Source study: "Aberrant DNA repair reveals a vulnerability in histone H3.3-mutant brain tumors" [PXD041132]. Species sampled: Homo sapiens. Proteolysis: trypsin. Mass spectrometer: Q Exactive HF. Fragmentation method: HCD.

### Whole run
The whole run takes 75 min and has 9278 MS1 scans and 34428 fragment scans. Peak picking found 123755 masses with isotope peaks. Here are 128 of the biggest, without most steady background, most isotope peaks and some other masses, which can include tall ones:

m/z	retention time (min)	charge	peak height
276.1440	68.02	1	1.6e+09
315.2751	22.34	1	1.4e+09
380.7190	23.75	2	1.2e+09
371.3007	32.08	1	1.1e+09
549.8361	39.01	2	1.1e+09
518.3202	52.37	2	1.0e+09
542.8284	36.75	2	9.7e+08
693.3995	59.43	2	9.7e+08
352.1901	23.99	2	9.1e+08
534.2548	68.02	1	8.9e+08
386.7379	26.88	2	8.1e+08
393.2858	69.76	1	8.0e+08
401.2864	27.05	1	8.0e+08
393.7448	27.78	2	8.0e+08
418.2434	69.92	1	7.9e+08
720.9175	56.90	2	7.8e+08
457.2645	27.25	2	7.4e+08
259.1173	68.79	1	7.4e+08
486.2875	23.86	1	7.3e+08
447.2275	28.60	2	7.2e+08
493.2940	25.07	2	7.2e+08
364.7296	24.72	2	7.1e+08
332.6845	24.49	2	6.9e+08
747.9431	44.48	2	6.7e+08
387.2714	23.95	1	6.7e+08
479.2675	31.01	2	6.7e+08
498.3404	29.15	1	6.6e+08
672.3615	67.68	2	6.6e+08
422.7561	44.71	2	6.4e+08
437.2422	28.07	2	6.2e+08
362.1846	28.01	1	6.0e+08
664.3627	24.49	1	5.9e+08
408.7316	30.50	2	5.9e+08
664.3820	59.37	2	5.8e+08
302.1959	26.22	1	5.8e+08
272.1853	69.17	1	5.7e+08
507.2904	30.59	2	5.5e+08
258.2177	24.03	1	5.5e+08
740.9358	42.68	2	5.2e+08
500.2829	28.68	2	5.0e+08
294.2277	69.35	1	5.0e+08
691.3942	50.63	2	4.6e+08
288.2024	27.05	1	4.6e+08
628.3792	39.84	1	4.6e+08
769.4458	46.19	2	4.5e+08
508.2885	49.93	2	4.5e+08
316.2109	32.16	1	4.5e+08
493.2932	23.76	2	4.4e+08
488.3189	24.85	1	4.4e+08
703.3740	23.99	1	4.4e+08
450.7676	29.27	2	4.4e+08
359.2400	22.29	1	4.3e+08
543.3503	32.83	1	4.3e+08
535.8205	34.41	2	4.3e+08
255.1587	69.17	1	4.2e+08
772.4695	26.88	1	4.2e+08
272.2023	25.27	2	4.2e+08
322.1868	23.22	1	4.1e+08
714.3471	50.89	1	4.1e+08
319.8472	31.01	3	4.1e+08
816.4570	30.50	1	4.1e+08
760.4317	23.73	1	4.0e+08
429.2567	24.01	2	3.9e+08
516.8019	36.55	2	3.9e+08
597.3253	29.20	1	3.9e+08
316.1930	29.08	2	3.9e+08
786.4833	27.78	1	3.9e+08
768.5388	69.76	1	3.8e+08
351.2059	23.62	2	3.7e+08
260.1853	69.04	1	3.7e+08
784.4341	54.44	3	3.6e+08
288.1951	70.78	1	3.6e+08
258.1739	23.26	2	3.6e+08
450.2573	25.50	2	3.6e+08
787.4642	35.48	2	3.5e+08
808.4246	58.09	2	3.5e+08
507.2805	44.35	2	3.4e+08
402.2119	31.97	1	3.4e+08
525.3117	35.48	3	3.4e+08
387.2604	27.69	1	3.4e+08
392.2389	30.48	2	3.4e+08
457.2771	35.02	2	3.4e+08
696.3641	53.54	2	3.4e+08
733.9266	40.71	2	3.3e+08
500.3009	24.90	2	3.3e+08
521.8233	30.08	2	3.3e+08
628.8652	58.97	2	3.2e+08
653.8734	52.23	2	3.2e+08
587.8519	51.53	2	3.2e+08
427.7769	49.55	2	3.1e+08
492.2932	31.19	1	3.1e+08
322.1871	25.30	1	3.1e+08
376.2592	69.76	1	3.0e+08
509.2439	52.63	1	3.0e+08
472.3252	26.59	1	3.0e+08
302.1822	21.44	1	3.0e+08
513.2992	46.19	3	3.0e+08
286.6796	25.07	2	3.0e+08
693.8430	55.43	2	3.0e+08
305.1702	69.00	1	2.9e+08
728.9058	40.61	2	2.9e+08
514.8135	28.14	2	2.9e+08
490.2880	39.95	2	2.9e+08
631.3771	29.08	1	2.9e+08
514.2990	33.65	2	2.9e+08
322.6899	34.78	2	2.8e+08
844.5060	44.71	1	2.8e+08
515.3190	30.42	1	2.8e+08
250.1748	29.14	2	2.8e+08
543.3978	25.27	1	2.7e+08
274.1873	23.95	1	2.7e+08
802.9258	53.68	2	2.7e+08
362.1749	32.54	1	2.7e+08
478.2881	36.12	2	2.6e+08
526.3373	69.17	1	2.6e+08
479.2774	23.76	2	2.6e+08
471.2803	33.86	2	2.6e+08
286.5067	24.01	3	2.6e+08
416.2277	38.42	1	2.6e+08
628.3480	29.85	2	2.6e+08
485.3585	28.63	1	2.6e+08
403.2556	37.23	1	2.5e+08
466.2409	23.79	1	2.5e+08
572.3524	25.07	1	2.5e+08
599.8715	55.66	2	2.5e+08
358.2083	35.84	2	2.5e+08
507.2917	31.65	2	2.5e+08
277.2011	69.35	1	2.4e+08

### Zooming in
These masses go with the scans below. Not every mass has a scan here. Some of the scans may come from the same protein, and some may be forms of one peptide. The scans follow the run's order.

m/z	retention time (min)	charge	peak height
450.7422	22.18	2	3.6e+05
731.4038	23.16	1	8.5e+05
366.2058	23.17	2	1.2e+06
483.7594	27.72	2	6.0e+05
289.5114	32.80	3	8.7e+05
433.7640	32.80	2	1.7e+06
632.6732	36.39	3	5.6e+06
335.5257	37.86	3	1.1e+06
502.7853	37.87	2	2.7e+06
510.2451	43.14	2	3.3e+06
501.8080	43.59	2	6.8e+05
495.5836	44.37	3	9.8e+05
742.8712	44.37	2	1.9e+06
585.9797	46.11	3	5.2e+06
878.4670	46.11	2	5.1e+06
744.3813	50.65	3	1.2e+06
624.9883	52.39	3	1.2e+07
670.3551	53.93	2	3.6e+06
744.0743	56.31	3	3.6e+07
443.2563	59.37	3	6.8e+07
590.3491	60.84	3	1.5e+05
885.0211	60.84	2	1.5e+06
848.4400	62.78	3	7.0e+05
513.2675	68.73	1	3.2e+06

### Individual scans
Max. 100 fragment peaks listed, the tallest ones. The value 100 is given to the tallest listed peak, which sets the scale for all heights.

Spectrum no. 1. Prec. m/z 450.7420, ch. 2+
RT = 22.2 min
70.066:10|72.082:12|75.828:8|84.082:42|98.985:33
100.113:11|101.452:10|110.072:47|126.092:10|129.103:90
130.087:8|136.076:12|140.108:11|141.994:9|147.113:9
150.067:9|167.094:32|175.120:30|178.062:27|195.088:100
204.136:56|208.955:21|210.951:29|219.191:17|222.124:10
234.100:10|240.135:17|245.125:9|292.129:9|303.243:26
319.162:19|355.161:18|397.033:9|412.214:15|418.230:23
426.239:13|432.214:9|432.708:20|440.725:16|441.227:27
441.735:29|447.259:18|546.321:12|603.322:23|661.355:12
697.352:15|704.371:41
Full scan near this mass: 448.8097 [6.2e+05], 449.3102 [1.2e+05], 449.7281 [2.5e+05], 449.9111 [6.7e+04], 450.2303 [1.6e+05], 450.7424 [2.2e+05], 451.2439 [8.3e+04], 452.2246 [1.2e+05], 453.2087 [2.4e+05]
First choice: (-17.03)-QKDVKDGK (confidence 99%)
Source protein: Small ribosomal subunit protein uS13 (RPS18, P62269)
Fragment assignments:
72.082 imm. V
84.082 imm. K-NH3
129.103 y1-H2O+
130.087 y1-NH3+
147.113 y1+
204.136 y2+
222.124 b2-H2O+
240.135 b2+
319.162 y3+
355.161 b3+
441.735 p-H2O++
447.259 y4+
546.321 y5+
661.355 y6+
697.352 b6+

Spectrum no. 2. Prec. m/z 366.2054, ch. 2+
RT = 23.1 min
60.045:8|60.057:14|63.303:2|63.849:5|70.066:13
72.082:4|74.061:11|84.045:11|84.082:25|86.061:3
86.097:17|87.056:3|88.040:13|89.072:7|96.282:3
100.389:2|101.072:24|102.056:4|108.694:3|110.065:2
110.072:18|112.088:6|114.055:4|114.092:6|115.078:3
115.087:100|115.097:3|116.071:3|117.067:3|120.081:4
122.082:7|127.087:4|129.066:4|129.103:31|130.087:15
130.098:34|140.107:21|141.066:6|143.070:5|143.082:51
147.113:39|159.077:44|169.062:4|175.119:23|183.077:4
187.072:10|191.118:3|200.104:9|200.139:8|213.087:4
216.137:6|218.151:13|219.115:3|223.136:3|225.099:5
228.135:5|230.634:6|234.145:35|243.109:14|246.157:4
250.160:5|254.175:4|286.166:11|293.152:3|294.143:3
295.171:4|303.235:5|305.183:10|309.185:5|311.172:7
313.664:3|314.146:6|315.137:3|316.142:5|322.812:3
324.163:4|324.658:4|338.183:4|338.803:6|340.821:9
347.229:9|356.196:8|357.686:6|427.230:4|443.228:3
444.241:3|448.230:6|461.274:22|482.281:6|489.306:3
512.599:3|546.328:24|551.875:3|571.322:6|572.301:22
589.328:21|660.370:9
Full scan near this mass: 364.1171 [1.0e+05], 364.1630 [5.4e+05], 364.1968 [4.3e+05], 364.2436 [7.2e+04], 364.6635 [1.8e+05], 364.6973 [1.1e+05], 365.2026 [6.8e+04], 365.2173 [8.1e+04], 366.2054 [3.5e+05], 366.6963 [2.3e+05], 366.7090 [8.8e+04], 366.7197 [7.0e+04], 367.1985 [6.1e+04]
First choice: AAQNISK (confidence 90%)
Fragment assignments:
60.045 imm. S
84.045 imm. Q-NH3
84.082 imm. K-NH3
86.097 imm. L/I
87.056 imm. N
101.072 imm. Q
115.087 a2+
129.103 y1-H2O+
130.087 y1-NH3+
143.082 b2+
147.113 y1+
216.137 y2-H2O+
234.145 y2+
286.166 y5-H2O++
295.171 y5++
314.146 internal AQN
347.229 y3+
356.196 internal QNI
427.230 internal AQNI
443.228 internal QNIS
461.274 y4+
571.322 y5-H2O+
572.301 y5-NH3+
589.328 y5+
660.370 y6+

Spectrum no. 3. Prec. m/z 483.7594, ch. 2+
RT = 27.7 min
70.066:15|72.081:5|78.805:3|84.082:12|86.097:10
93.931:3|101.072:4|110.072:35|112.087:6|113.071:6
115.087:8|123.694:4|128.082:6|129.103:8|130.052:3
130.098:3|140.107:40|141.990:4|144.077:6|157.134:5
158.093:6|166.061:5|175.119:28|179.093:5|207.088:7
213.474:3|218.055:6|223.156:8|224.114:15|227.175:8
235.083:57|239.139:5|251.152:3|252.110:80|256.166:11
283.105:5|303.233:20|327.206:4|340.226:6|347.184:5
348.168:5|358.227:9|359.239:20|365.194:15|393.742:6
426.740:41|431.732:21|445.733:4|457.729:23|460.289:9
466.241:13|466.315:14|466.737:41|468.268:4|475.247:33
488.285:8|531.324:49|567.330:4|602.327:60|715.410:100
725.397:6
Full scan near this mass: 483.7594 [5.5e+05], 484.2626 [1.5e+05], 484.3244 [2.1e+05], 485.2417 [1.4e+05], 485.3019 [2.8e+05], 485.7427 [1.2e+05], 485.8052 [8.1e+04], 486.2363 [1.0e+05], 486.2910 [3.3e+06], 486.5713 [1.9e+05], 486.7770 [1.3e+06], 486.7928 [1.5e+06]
First choice: NHLNEK(+56.03)R (confidence 90%)
Source protein: Required for meiotic nuclear division protein 1 homolog (RMND1, Q9NWS8)
Fragment assignments:
86.097 imm. L/I
110.072 imm. H
112.087 imm. R-NH3
158.093 y1-NH3+
175.119 y1+
223.156 internal HL-CO
224.114 a2+
235.083 b2-NH3+
251.152 internal HL
252.110 b2+
347.184 b3-H2O+
348.168 b3-NH3+
359.239 y2+
365.194 b3+
426.740 y6++
475.247 p-NH3++
488.285 y3+
602.327 y4+
715.410 y5+

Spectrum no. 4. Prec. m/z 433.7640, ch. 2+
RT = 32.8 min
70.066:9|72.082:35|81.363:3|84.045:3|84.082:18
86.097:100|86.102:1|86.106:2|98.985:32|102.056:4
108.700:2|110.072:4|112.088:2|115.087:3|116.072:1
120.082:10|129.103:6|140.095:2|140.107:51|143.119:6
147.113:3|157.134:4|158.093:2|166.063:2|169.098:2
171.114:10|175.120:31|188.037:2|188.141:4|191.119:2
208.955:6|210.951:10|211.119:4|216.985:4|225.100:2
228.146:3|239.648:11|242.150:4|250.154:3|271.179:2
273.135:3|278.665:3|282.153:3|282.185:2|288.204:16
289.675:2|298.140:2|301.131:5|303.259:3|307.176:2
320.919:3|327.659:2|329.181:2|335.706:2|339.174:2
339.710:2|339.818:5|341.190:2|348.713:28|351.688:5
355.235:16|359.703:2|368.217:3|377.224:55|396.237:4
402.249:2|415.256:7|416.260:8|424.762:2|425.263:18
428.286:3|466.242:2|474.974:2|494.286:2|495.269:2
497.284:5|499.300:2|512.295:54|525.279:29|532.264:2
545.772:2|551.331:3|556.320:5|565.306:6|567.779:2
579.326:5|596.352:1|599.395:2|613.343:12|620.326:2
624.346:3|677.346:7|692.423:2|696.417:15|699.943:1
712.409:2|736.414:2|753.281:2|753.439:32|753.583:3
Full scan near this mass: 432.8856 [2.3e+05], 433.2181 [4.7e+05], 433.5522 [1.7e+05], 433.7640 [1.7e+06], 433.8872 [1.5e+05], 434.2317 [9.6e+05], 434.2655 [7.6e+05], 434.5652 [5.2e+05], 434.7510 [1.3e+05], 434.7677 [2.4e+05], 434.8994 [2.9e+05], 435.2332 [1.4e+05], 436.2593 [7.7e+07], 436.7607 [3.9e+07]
First choice: LGK(+56.03)SHIR (confidence 85%); LGK(+56.03)SHLR (confidence 5%)
The sequence fits with Ile and with Leu.
Source protein: ATP-dependent RNA helicase DDX1 (DDX1, Q92499) (or a close relative)
Fragment assignments (best match):
86.097 imm. L/I
110.072 imm. H
112.088 imm. R-NH3
143.119 a2+
158.093 y1-NH3+
171.114 b2+
175.120 y1+
225.100 internal SH
242.150 internal GK(+56.03)
271.179 y2-NH3+
288.204 y2+
329.181 internal GK(+56.03)S
339.710 y5-H2O++
348.713 y5++
355.235 b3+
368.217 y6-H2O++
377.224 y6++
424.762 p-H2O++
425.263 y3+
466.242 internal GK(+56.03)SH
494.286 y4-H2O+
495.269 y4-NH3+
512.295 y4+
551.331 a5+
579.326 b5+
696.417 y5+
736.414 y6-NH3+
753.439 y6+

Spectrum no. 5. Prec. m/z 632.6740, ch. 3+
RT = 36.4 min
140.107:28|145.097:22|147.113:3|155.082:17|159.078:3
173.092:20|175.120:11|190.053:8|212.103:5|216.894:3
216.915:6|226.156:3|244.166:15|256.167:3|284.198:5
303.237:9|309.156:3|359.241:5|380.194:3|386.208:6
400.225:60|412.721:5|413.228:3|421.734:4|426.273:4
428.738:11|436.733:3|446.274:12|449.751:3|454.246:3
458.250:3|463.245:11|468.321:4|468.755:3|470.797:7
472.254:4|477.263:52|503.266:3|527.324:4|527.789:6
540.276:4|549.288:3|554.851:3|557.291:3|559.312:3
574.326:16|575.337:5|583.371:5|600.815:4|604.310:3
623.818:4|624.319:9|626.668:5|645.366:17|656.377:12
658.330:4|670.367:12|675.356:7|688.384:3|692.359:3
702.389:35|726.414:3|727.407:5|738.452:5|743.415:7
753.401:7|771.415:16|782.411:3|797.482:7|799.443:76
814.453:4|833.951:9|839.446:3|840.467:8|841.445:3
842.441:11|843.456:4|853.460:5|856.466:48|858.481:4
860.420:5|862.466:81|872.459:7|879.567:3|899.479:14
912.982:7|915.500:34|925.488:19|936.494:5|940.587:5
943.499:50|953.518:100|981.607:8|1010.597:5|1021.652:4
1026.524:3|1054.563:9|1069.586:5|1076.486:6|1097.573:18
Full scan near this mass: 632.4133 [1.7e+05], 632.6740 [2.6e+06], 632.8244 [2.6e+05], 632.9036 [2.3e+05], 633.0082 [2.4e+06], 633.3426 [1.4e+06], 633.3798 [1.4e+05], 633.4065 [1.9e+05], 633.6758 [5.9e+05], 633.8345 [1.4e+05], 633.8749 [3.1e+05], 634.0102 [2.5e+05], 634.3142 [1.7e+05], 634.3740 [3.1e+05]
First choice: ATGGNRTK(+56.03)TPGPGAQSALR (confidence 90%)
Source protein: Small ribosomal subunit protein uS11 (RPS14, P62263)
Fragment assignments:
145.097 a2+
155.082 b2-H2O+
159.078 internal TG
173.092 b2+
175.120 y1+
212.103 b3-H2O+
309.156 internal PGPG
359.241 y3+
380.194 internal PGPGA
400.225 y8++
412.721 b8-H2O++
421.734 b8++
428.738 y9++
446.274 y4+
463.245 b9-H2O++
468.755 y10-NH3++
472.254 b9++
477.263 y10++
527.789 y11++
540.276 b11-H2O++
549.288 b11++
574.326 y5+
626.668 p-H2O+++
645.366 y6+
658.330 b7+
670.367 y13++
702.389 y7+
782.411 y8-NH3+
799.443 y8+
814.453 a8+
833.951 y16++
839.446 y9-NH3+
842.441 b8+
853.460 y17-H2O++
856.466 y9+
862.466 y17++
912.982 y18++
915.500 a9+
925.488 b9-H2O+
936.494 y10-NH3+
943.499 b9+
953.518 y10+
1054.563 y11+
1097.573 b11+

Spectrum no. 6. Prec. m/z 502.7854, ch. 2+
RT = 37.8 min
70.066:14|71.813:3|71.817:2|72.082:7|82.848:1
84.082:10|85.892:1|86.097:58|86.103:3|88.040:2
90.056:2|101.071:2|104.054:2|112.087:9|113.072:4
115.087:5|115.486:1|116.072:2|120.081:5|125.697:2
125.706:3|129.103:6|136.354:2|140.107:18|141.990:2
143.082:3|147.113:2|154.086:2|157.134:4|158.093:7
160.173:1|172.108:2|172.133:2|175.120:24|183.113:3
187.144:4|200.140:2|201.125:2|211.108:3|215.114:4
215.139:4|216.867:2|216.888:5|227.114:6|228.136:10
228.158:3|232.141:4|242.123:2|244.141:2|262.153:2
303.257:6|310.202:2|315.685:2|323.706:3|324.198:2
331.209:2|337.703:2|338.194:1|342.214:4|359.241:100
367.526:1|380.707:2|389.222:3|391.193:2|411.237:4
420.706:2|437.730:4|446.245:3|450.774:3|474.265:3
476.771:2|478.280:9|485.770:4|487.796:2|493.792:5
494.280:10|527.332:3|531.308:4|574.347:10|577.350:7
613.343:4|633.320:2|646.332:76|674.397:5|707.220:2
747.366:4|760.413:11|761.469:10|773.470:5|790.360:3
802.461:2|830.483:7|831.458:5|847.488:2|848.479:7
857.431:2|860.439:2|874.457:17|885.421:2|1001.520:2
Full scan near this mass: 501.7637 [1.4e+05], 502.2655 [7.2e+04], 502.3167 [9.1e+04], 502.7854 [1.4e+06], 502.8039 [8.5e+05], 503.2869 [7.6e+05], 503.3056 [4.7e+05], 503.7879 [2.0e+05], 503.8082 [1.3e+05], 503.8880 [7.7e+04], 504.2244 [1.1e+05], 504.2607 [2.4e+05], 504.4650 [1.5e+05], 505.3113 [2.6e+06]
First choice: INFRDK(+56.03)R (confidence 90%)
Source protein: Serpin H1 (SERPINH1, P50454)
Fragment assignments:
86.097 imm. L/I
88.040 imm. D
112.087 imm. R-NH3
120.081 imm. F
158.093 y1-NH3+
175.120 y1+
200.140 a2+
211.108 b2-NH3+
228.136 b2+
315.685 y4++
342.214 y2-NH3+
359.241 y2+
380.707 y5-NH3++
389.222 y5++
437.730 y6-NH3++
446.245 y6++
474.265 y3+
494.280 p-NH3++
531.308 b4+
613.343 y4-NH3+
646.332 b5+
760.413 y5-NH3+
874.457 y6-NH3+

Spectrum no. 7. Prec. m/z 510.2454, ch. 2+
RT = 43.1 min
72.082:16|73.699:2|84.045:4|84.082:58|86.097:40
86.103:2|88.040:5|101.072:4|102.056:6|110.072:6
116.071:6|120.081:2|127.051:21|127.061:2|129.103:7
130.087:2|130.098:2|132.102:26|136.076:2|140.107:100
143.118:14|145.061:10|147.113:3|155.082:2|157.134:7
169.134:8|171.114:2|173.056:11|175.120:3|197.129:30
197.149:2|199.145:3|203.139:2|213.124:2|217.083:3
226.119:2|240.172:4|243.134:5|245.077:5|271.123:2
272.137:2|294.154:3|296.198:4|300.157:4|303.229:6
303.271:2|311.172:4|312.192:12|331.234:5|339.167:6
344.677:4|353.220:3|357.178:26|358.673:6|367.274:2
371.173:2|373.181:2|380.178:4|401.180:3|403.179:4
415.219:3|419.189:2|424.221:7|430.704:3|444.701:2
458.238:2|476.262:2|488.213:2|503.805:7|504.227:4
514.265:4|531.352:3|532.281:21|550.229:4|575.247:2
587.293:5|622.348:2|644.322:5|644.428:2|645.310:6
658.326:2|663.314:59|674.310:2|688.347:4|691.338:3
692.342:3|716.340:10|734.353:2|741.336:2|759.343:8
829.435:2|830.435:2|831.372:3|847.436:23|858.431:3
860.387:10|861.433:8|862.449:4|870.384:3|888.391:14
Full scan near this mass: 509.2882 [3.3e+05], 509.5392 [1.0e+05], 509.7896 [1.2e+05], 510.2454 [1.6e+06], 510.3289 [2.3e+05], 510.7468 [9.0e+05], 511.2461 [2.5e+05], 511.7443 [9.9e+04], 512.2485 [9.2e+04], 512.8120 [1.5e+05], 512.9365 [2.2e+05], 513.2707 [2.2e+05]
First choice: GDK(+56.03)MRDEL (confidence 90%)
Source protein: Serpin H1 (SERPINH1, P50454)
Fragment assignments:
84.045 imm. E-H2O
86.097 imm. L/I
88.040 imm. D
102.056 imm. E
132.102 y1+
145.061 a2+
173.056 b2+
243.134 y2-H2O+
339.167 b3-H2O+
357.178 b3+
371.173 b6-H2O++
380.178 b6++
401.180 internal RDE
403.179 internal MRD
415.219 y6-H2O++
424.221 y6++
444.701 b7++
488.213 b4+
514.265 y4-H2O+
532.281 y4+
644.322 b5+
645.310 y5-H2O+
663.314 y5+
741.336 b6-H2O+
759.343 b6+
829.435 y6-H2O+
830.435 y6-H2O+ 13C
847.436 y6+
870.384 b7-H2O+
888.391 b7+

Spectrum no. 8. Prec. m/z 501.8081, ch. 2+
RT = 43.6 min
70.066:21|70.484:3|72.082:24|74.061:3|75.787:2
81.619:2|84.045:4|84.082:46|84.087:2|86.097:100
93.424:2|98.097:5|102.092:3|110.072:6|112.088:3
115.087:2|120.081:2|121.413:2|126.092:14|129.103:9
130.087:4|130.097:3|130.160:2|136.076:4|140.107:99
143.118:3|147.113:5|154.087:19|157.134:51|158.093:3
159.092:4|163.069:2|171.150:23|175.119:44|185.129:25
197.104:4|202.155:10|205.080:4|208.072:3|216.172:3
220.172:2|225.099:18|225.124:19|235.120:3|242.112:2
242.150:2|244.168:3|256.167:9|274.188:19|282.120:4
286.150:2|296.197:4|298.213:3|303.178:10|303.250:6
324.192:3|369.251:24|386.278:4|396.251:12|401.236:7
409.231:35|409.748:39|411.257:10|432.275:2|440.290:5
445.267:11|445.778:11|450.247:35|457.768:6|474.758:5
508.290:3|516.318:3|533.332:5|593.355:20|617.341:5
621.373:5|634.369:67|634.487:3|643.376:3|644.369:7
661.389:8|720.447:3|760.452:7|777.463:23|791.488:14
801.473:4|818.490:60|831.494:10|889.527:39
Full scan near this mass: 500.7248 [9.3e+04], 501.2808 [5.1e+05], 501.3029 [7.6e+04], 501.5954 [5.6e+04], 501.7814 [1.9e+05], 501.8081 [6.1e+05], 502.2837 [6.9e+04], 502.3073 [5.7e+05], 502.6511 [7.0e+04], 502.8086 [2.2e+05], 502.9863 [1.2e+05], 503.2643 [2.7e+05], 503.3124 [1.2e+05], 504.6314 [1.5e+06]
First choice: LAK(+56.03)K(+56.03)FQR (confidence 90%)
Source protein: DNA mismatch repair protein Msh2 (MSH2, P43246)
Fragment assignments:
84.045 imm. Q-NH3
86.097 imm. L/I
112.088 imm. R-NH3
120.081 imm. F
157.134 a2+
158.093 y1-NH3+
175.119 y1+
185.129 b2+
256.167 internal AK(+56.03)
286.150 y2-NH3+
303.178 y2+
369.251 b3+
401.236 y5-NH3++
409.748 y5++
440.290 internal AK(+56.03)K(+56.03)
445.267 y6++
450.247 y3+
516.318 internal K(+56.03)K(+56.03)F
617.341 y4-NH3+
634.369 y4+
818.490 y5+
889.527 y6+

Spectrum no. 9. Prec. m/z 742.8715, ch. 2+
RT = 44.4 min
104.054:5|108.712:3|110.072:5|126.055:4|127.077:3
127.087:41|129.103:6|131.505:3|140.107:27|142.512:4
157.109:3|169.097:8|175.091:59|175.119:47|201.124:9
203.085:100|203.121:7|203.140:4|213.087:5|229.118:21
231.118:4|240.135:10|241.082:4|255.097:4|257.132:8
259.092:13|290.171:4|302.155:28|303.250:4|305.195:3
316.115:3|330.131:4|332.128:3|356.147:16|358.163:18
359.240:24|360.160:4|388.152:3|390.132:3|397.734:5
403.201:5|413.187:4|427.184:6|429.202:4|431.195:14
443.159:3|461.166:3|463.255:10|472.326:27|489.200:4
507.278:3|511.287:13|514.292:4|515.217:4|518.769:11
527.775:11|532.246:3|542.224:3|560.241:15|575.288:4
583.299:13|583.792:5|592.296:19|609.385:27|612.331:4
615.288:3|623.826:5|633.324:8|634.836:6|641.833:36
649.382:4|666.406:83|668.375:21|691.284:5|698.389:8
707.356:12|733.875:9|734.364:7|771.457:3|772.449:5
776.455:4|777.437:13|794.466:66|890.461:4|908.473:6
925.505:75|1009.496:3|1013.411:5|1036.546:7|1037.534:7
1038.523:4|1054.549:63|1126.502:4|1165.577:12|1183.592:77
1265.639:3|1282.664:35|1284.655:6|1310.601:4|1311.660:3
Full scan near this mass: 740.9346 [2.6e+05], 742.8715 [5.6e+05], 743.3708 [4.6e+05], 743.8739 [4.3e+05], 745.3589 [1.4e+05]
First choice: AMVEEMQGHLK(+56.03)R (confidence 90%)
Source protein: Transducin beta-like protein 2 (TBL2, Q9Y4P3)
Fragment assignments:
104.054 imm. M
110.072 imm. H
157.109 y1-H2O+
175.091 a2+
175.119 y1+
201.124 internal VE-CO
203.085 b2+
203.121 internal MV-CO
229.118 internal VE
231.118 internal MV
241.082 internal EE-H2O
259.092 internal EE
302.155 b3+
358.163 internal VEE
359.240 y2+
360.160 internal MVE
390.132 internal EEM
397.734 y6++
403.201 a4+
413.187 b4-H2O+
431.195 b4+
463.255 y7++
472.326 y3+
489.200 internal MVEE
518.769 y8-H2O++
527.775 y8++
532.246 a5+
542.224 b5-H2O+
560.241 b5+
583.299 y9-H2O++
583.792 y9-NH3++
592.296 y9++
609.385 y4+
633.324 y10-NH3++
641.833 y10++
649.382 y5-NH3+
666.406 y5+
691.284 b6+
707.356 y11++
733.875 p-H2O++
734.364 p-NH3++
777.437 y6-NH3+
794.466 y6+
908.473 y7-NH3+
925.505 y7+
1013.411 b9+
1036.546 y8-H2O+
1037.534 y8-NH3+
1054.549 y8+
1126.502 b10+
1165.577 y9-H2O+
1183.592 y9+
1265.639 y10-NH3+
1282.664 y10+

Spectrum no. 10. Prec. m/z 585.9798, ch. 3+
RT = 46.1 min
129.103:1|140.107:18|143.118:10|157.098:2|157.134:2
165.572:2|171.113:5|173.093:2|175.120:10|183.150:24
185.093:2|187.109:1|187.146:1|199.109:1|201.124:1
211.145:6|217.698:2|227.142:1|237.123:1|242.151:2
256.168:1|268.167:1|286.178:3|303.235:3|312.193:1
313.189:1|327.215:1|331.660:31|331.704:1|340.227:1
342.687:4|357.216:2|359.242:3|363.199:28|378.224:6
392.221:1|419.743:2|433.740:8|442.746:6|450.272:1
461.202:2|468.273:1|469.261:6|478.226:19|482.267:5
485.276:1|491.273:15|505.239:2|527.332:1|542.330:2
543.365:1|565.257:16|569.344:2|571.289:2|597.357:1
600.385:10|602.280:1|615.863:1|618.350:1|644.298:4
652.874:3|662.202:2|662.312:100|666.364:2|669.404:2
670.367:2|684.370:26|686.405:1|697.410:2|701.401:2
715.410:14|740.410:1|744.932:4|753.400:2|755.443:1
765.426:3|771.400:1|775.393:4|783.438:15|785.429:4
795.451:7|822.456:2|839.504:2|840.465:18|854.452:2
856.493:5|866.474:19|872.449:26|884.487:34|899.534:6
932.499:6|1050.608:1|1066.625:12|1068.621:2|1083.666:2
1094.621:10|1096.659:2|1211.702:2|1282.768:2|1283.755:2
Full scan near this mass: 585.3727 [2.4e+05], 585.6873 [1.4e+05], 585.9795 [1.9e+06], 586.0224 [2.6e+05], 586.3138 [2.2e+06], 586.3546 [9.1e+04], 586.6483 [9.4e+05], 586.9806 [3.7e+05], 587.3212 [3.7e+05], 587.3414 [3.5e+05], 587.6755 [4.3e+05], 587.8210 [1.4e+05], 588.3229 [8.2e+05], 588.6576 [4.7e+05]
First choice: IGRIEDVTPIPSDSTR (confidence 99%)
Source protein: Small ribosomal subunit protein uS11 (RPS14, P62263)
Fragment assignments:
143.118 a2+
157.098 internal PS-CO
171.113 b2+
175.120 y1+
183.150 internal PI-CO
185.093 internal PS
199.109 internal TP
201.124 internal VT
211.145 internal PI
312.193 internal TPI
327.215 b3+
331.660 y6++
342.687 b6++
363.199 y3+
392.221 b7++
433.740 b8-H2O++
442.746 b8++
461.202 y4-NH3+
478.226 y4+
482.267 b9-H2O++
491.273 b9++
565.257 y5+
569.344 b5+
644.298 y6-H2O+
662.312 y6+
666.364 b6-H2O+
684.370 b6+
755.443 a7+
765.426 b7-H2O+
775.393 y7+
783.438 b7+
856.493 a8+
866.474 b8-H2O+
872.449 y8+
884.487 b8+
1066.625 a10+
1094.621 b10+

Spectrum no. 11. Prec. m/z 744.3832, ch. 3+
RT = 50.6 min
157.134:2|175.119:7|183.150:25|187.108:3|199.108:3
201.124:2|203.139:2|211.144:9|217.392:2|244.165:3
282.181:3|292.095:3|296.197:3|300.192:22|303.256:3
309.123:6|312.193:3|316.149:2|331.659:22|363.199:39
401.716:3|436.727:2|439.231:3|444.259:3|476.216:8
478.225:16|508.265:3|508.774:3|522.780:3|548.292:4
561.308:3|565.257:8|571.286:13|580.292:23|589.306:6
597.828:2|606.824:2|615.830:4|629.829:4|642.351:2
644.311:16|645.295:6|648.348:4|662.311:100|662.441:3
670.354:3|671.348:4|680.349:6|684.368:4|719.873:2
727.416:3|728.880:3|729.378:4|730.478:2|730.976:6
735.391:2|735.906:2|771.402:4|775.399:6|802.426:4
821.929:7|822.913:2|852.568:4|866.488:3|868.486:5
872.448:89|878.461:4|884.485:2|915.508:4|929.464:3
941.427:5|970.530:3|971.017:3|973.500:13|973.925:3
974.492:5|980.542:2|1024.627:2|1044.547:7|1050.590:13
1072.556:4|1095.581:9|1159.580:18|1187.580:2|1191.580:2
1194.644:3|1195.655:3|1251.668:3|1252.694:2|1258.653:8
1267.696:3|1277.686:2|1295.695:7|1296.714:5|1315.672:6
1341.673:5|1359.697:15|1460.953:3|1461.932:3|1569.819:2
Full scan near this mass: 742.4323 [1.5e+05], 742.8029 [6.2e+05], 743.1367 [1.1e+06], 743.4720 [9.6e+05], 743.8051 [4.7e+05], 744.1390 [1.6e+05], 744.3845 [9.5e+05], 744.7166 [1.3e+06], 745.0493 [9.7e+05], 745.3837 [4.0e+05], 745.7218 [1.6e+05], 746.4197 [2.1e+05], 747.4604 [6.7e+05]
Compared with scan 10, the neutral mass is about 475.21 Da heavier. Recurring here: that scan's y1+, y3+, y4+, y5+, y6+, y6++, y7+ and y8+. Shifted by that mass, divided by the ion's charge: scan 10's b3+ to 802.426 (b7+ here), b5+ to 1044.547 (b9+ here), b6+ to 1159.580 (b10+ here), b6++ to 580.292 (b10++ here), b7+ to 1258.653 (b11+ here).
First choice: SGM(+15.99)K(+56.03)IGRIEDVTPIPSDSTR (confidence 90%)
Source protein: Small ribosomal subunit protein uS11 (RPS14, P62263)
Fragment assignments:
175.119 y1+
183.150 internal PI-CO
199.108 internal TP
201.124 internal VT
211.144 internal PI
292.095 b3+
312.193 internal TPI
316.149 internal DVT
331.659 y6++
363.199 y3+
401.716 b7++
436.727 y8++
476.216 b4+
478.225 y4+
522.780 b9++
561.308 a5+
565.257 y5+
571.286 b5-H2O+
580.292 b10++
589.306 b5+
629.829 b11++
644.311 y6-H2O+
645.295 y6-NH3+
662.311 y6+
671.348 b12-H2O++
680.349 b12++
719.873 b13-H2O++
728.880 b13++
729.378 b13++ 13C
775.399 y7+
802.426 b7+
821.929 y15++
872.448 y8+
878.461 y16++
915.508 b8+
970.530 y17++
973.500 y9+
1044.547 b9+
1072.556 y10+
1095.581 b10-CH4SO+
1159.580 b10+
1187.580 y11+
1194.644 b11-CH4SO+
1195.655 b11-CH4SO+ 13C
1258.653 b11+
1295.695 b12-CH4SO+
1341.673 b12-H2O+
1359.697 b12+
1569.819 b14+

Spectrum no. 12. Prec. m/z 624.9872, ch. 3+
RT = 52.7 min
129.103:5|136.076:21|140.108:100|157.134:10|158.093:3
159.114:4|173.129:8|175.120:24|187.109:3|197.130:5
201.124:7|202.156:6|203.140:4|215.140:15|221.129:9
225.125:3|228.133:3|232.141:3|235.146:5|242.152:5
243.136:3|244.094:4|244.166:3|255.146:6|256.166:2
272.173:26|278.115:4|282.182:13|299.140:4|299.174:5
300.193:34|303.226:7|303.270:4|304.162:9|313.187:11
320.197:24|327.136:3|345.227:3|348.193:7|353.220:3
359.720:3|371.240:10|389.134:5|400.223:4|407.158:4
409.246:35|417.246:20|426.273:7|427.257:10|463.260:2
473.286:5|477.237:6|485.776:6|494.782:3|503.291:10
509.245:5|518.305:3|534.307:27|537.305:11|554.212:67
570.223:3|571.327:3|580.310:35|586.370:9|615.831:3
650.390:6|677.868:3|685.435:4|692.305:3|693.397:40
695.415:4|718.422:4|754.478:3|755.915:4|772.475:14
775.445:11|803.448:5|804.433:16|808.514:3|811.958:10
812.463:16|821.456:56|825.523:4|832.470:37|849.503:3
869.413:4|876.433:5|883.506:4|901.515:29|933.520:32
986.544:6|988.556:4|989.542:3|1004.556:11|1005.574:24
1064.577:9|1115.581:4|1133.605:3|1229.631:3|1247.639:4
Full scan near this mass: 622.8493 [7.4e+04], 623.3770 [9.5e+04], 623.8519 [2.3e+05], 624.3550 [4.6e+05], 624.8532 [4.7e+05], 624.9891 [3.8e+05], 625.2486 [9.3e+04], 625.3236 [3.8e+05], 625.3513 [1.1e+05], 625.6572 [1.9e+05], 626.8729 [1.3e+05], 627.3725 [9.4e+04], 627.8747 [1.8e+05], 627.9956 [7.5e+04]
First choice: ISVYYNEATGGK(+56.03)YVPR (confidence 90%)
Source protein: Tubulin beta chain (TUBB, P07437)
Fragment assignments:
136.076 imm. Y
158.093 y1-NH3+
173.129 a2+
175.120 y1+
201.124 b2+
255.146 y2-NH3+
272.173 y2+
282.182 b3-H2O+
299.174 internal GGK(+56.03)
300.193 b3+
359.720 y5++
371.240 y3+
400.223 internal TGGK(+56.03)
407.158 internal YNE
463.260 b4+
534.307 y4+
570.223 internal YYNE
718.422 y5+
775.445 y6+
832.470 y7+
869.413 b7+
933.520 y8+
986.544 y9-H2O+
1004.556 y9+
1115.581 y10-H2O+
1133.605 y10+
1229.631 y11-H2O+
1247.639 y11+

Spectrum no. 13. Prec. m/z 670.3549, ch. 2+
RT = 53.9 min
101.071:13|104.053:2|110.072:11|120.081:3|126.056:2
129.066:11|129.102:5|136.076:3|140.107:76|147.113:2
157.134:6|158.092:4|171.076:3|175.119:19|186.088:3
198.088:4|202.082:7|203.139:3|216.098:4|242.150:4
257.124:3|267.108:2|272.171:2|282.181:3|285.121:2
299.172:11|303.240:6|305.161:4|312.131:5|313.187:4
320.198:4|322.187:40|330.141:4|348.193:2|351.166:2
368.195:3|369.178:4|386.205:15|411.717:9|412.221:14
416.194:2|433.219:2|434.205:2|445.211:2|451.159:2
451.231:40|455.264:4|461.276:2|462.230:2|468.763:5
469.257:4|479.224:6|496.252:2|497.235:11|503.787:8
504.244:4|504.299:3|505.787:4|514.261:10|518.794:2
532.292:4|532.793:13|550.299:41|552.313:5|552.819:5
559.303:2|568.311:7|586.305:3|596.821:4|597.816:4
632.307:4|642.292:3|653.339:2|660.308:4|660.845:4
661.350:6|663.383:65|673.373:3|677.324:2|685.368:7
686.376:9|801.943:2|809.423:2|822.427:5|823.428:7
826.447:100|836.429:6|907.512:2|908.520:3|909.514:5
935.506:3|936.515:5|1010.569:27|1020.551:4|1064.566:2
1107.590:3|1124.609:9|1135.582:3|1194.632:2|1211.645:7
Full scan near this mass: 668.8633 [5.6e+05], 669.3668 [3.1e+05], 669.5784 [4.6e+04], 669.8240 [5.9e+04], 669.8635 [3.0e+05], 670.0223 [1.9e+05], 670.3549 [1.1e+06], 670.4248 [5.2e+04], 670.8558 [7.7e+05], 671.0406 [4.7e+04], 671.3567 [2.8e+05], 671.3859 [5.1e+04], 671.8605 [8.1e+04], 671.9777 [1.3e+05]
First choice: GASNK(+56.03)YLVEFR (confidence 90%)
Source protein: Proteasomal ubiquitin receptor ADRM1 (ADRM1, Q16186)
Fragment assignments:
101.071 a2+
120.081 imm. F
129.066 b2+
136.076 imm. Y
158.092 y1-NH3+
175.119 y1+
198.088 b3-H2O+
202.082 internal SN
216.098 b3+
299.172 internal NK(+56.03)
305.161 y2-NH3+
312.131 b4-H2O+
320.198 internal K(+56.03)Y-CO
322.187 y2+
330.141 b4+
348.193 internal K(+56.03)Y
368.195 internal SNK(+56.03)-H2O
386.205 internal SNK(+56.03)
433.219 y3-H2O+
434.205 y3-NH3+
451.231 y3+
461.276 internal K(+56.03)YL
496.252 b5-H2O+
497.235 b5-NH3+
505.787 y7++
514.261 b5+
532.292 y4-H2O+
550.299 y4+
597.816 y9-NH3++
661.350 p-H2O++
663.383 y5+
677.324 b6+
809.423 y6-NH3+
826.447 y6+
1010.569 y7+
1107.590 y8-NH3+
1124.609 y8+
1211.645 y9+

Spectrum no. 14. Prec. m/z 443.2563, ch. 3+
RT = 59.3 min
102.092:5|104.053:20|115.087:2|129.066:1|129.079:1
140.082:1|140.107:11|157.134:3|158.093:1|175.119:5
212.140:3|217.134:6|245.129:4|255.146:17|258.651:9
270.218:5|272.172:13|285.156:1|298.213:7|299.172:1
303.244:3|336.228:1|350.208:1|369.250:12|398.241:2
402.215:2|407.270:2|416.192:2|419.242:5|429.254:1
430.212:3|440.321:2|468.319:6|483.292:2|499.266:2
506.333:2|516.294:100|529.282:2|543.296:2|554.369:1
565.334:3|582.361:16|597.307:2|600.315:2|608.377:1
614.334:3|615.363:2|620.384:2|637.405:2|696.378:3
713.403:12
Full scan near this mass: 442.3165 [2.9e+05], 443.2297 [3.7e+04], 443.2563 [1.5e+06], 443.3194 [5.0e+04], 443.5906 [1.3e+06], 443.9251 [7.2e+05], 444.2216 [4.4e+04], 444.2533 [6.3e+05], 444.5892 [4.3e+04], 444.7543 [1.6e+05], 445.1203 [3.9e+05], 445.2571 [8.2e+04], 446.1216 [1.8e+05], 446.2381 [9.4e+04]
First choice: (+56.03)-KLAVNMVPFPR (confidence 45%); K(+56.03)LAVNMVPFPR (confidence 45%)
Too few site-determining ions to place the modification firmly.
Source protein: Tubulin beta chain (TUBB, P07437) (or a close relative)
Fragment assignments (best match):
104.053 imm. M
157.134 a1+
158.093 y1-NH3+
175.119 y1+
217.134 internal PF-CO
245.129 internal PF
255.146 y2-NH3+
258.651 y4++
270.218 a2+
272.172 y2+
285.156 internal AVN
298.213 b2+
369.250 b3+
398.241 internal LAVN
402.215 y3-NH3+
419.242 y3+
440.321 a4+
468.319 b4+
499.266 y4-NH3+
516.294 y4+
554.369 a5+
565.334 b5-NH3+
582.361 b5+
615.363 y5+
696.378 b6-NH3+
713.403 b6+

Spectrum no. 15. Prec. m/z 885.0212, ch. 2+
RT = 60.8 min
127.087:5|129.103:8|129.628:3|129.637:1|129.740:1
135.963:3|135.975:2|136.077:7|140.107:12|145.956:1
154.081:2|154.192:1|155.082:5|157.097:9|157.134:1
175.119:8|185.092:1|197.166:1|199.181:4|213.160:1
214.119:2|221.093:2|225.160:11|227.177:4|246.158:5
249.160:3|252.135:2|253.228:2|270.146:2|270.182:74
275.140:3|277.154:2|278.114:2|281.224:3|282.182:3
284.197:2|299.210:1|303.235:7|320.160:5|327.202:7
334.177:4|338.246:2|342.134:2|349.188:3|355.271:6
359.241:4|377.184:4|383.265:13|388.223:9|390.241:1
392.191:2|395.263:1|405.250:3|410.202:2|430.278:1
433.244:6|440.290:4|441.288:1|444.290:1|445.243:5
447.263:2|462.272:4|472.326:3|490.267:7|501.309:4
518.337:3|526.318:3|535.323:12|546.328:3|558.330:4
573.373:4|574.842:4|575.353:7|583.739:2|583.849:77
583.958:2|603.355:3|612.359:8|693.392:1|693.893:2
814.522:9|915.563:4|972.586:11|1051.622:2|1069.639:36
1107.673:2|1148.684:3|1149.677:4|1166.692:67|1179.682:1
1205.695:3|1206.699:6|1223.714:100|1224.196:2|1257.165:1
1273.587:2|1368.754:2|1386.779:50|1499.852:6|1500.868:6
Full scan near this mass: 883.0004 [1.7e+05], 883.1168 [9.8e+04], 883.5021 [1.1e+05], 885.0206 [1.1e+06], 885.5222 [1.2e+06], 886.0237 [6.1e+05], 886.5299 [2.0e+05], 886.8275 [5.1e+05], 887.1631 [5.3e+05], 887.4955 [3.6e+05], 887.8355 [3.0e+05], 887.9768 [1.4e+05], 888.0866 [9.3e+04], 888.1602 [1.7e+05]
First choice: GVLLYGPPGTGK(+56.03)TLLAR (confidence 90%)
Source protein: 26S proteasome regulatory subunit 8 (PSMC5, P62195)
Fragment assignments:
127.087 internal GP-CO
129.103 a2+
136.077 imm. Y
155.082 internal GP
157.097 b2+
175.119 y1+
199.181 internal LL-CO
213.160 internal VL
221.093 internal YG
227.177 internal LL
246.158 y2+
249.160 internal LY-CO
252.135 internal GPP
270.182 b3+
277.154 internal LY
334.177 internal LYG
355.271 a4+
359.241 y3+
383.265 b4+
390.241 internal LLY
410.202 internal PPGTG
447.263 internal LLYG
472.326 y4+
518.337 a5+
526.318 y10-H2O++
535.323 y10++
546.328 b5+
573.373 y5+
574.842 y11-H2O++
575.353 a6+
583.849 y11++
603.355 b6+
612.359 y12++
693.893 y13++
814.522 y7+
915.563 y8+
972.586 y9+
1051.622 y10-H2O+
1069.639 y10+
1148.684 y11-H2O+
1149.677 y11-H2O+ 13C
1166.692 y11+
1205.695 y12-H2O+
1223.714 y12+
1386.779 y13+
1499.852 y14+
1500.868 y14+ 13C

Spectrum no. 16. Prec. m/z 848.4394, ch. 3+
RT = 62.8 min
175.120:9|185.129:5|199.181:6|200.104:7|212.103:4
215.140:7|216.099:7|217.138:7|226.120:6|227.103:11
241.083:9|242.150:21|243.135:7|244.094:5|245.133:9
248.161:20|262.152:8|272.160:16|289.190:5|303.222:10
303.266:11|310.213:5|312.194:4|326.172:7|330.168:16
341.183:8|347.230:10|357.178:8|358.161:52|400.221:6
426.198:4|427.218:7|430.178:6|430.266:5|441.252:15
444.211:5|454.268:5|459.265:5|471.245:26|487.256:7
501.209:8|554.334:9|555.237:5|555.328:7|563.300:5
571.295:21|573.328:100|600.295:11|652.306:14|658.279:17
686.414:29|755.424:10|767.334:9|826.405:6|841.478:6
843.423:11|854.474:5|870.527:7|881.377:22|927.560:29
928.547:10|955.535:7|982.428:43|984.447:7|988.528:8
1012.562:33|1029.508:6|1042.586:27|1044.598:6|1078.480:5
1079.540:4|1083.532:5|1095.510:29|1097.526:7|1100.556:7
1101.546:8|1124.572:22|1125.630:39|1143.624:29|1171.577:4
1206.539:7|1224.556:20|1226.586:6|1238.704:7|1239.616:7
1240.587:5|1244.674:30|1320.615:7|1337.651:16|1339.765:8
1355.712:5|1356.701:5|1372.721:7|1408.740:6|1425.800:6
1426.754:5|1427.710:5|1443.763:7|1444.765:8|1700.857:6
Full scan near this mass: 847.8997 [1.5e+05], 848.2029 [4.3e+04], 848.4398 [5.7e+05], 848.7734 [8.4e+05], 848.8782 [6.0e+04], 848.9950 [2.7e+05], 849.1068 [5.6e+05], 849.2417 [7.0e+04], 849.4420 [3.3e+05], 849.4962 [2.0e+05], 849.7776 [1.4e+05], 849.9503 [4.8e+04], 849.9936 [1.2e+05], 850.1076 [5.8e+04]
First choice: SALQSINEWAAQTTDGK(+56.03)LPEVTK (confidence 90%)
Source protein: Serpin H1 (SERPINH1, P50454)
Fragment assignments:
248.161 y2+
272.160 b3+
326.172 internal PEV
330.168 internal EVT
347.230 y3+
357.178 internal INE
400.221 b4+
427.218 internal PEVT
444.211 internal SINE
487.256 b5+
501.209 internal NEWA
563.300 y10-H2O++
573.328 y5+
686.414 y6+
826.405 b8-NH3+
843.423 b8+
870.527 y7+
927.560 y8+
1029.508 b9+
1042.586 y9+
1083.532 b10-NH3+
1100.556 b10+
1125.630 y10-H2O+
1143.624 y10+
1171.577 b11+
1244.674 y11+
1355.712 y12-NH3+
1372.721 y12+
1426.754 y13-NH3+
1443.763 y13+
1444.765 y13+ 13C
1700.857 y15+

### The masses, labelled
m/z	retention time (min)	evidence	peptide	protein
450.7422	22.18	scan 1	(-17.03)-QKDVKDGK	RPS18
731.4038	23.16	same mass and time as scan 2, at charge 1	AAQNISK	-
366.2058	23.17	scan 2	AAQNISK	-
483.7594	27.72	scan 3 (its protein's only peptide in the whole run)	NHLNEK(+56.03)R	RMND1 (rests on one peptide)
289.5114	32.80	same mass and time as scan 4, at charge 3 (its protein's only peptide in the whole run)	LGK(+56.03)SHIR	DDX1 (or a close relative) (rests on one peptide)
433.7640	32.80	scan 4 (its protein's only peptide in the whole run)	LGK(+56.03)SHIR	DDX1 (or a close relative) (rests on one peptide)
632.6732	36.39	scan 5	ATGGNRTK(+56.03)TPGPGAQSALR	RPS14
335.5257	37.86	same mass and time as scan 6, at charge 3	INFRDK(+56.03)R	SERPINH1
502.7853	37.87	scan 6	INFRDK(+56.03)R	SERPINH1
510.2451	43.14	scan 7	GDK(+56.03)MRDEL	SERPINH1
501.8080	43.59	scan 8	LAK(+56.03)K(+56.03)FQR	MSH2
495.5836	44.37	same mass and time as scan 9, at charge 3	AMVEEMQGHLK(+56.03)R	TBL2
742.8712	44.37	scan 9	AMVEEMQGHLK(+56.03)R	TBL2
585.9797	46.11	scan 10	IGRIEDVTPIPSDSTR	RPS14
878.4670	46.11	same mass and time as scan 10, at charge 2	IGRIEDVTPIPSDSTR	RPS14
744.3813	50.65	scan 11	SGM(+15.99)K(+56.03)IGRIEDVTPIPSDSTR	RPS14
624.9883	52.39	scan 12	ISVYYNEATGGK(+56.03)YVPR	TUBB
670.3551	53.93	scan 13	GASNK(+56.03)YLVEFR	ADRM1
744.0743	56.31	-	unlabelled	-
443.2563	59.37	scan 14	(+56.03)-KLAVNMVPFPR (site uncertain)	TUBB (or a close relative)
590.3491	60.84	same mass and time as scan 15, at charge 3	GVLLYGPPGTGK(+56.03)TLLAR	PSMC5
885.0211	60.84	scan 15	GVLLYGPPGTGK(+56.03)TLLAR	PSMC5
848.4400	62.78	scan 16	SALQSINEWAAQTTDGK(+56.03)LPEVTK	SERPINH1
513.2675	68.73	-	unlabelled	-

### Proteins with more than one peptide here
- Scans 5, 10 and 11: 3 peptides of Small ribosomal subunit protein uS11 (RPS14, P62263). These scans cover residues 99-117 and 122-141 of its 151 residues.
- Scans 6, 7 and 16: 3 peptides of Serpin H1 (SERPINH1, P50454). These scans cover residues 161-190 and 411-418 of its 418 residues.
- Scans 12 and 14: 2 peptides of Tubulin beta chain (TUBB, P07437). These scans cover residues 47-62 and 252-262 of its 444 residues. 1 of the peptides could also come from a close relative.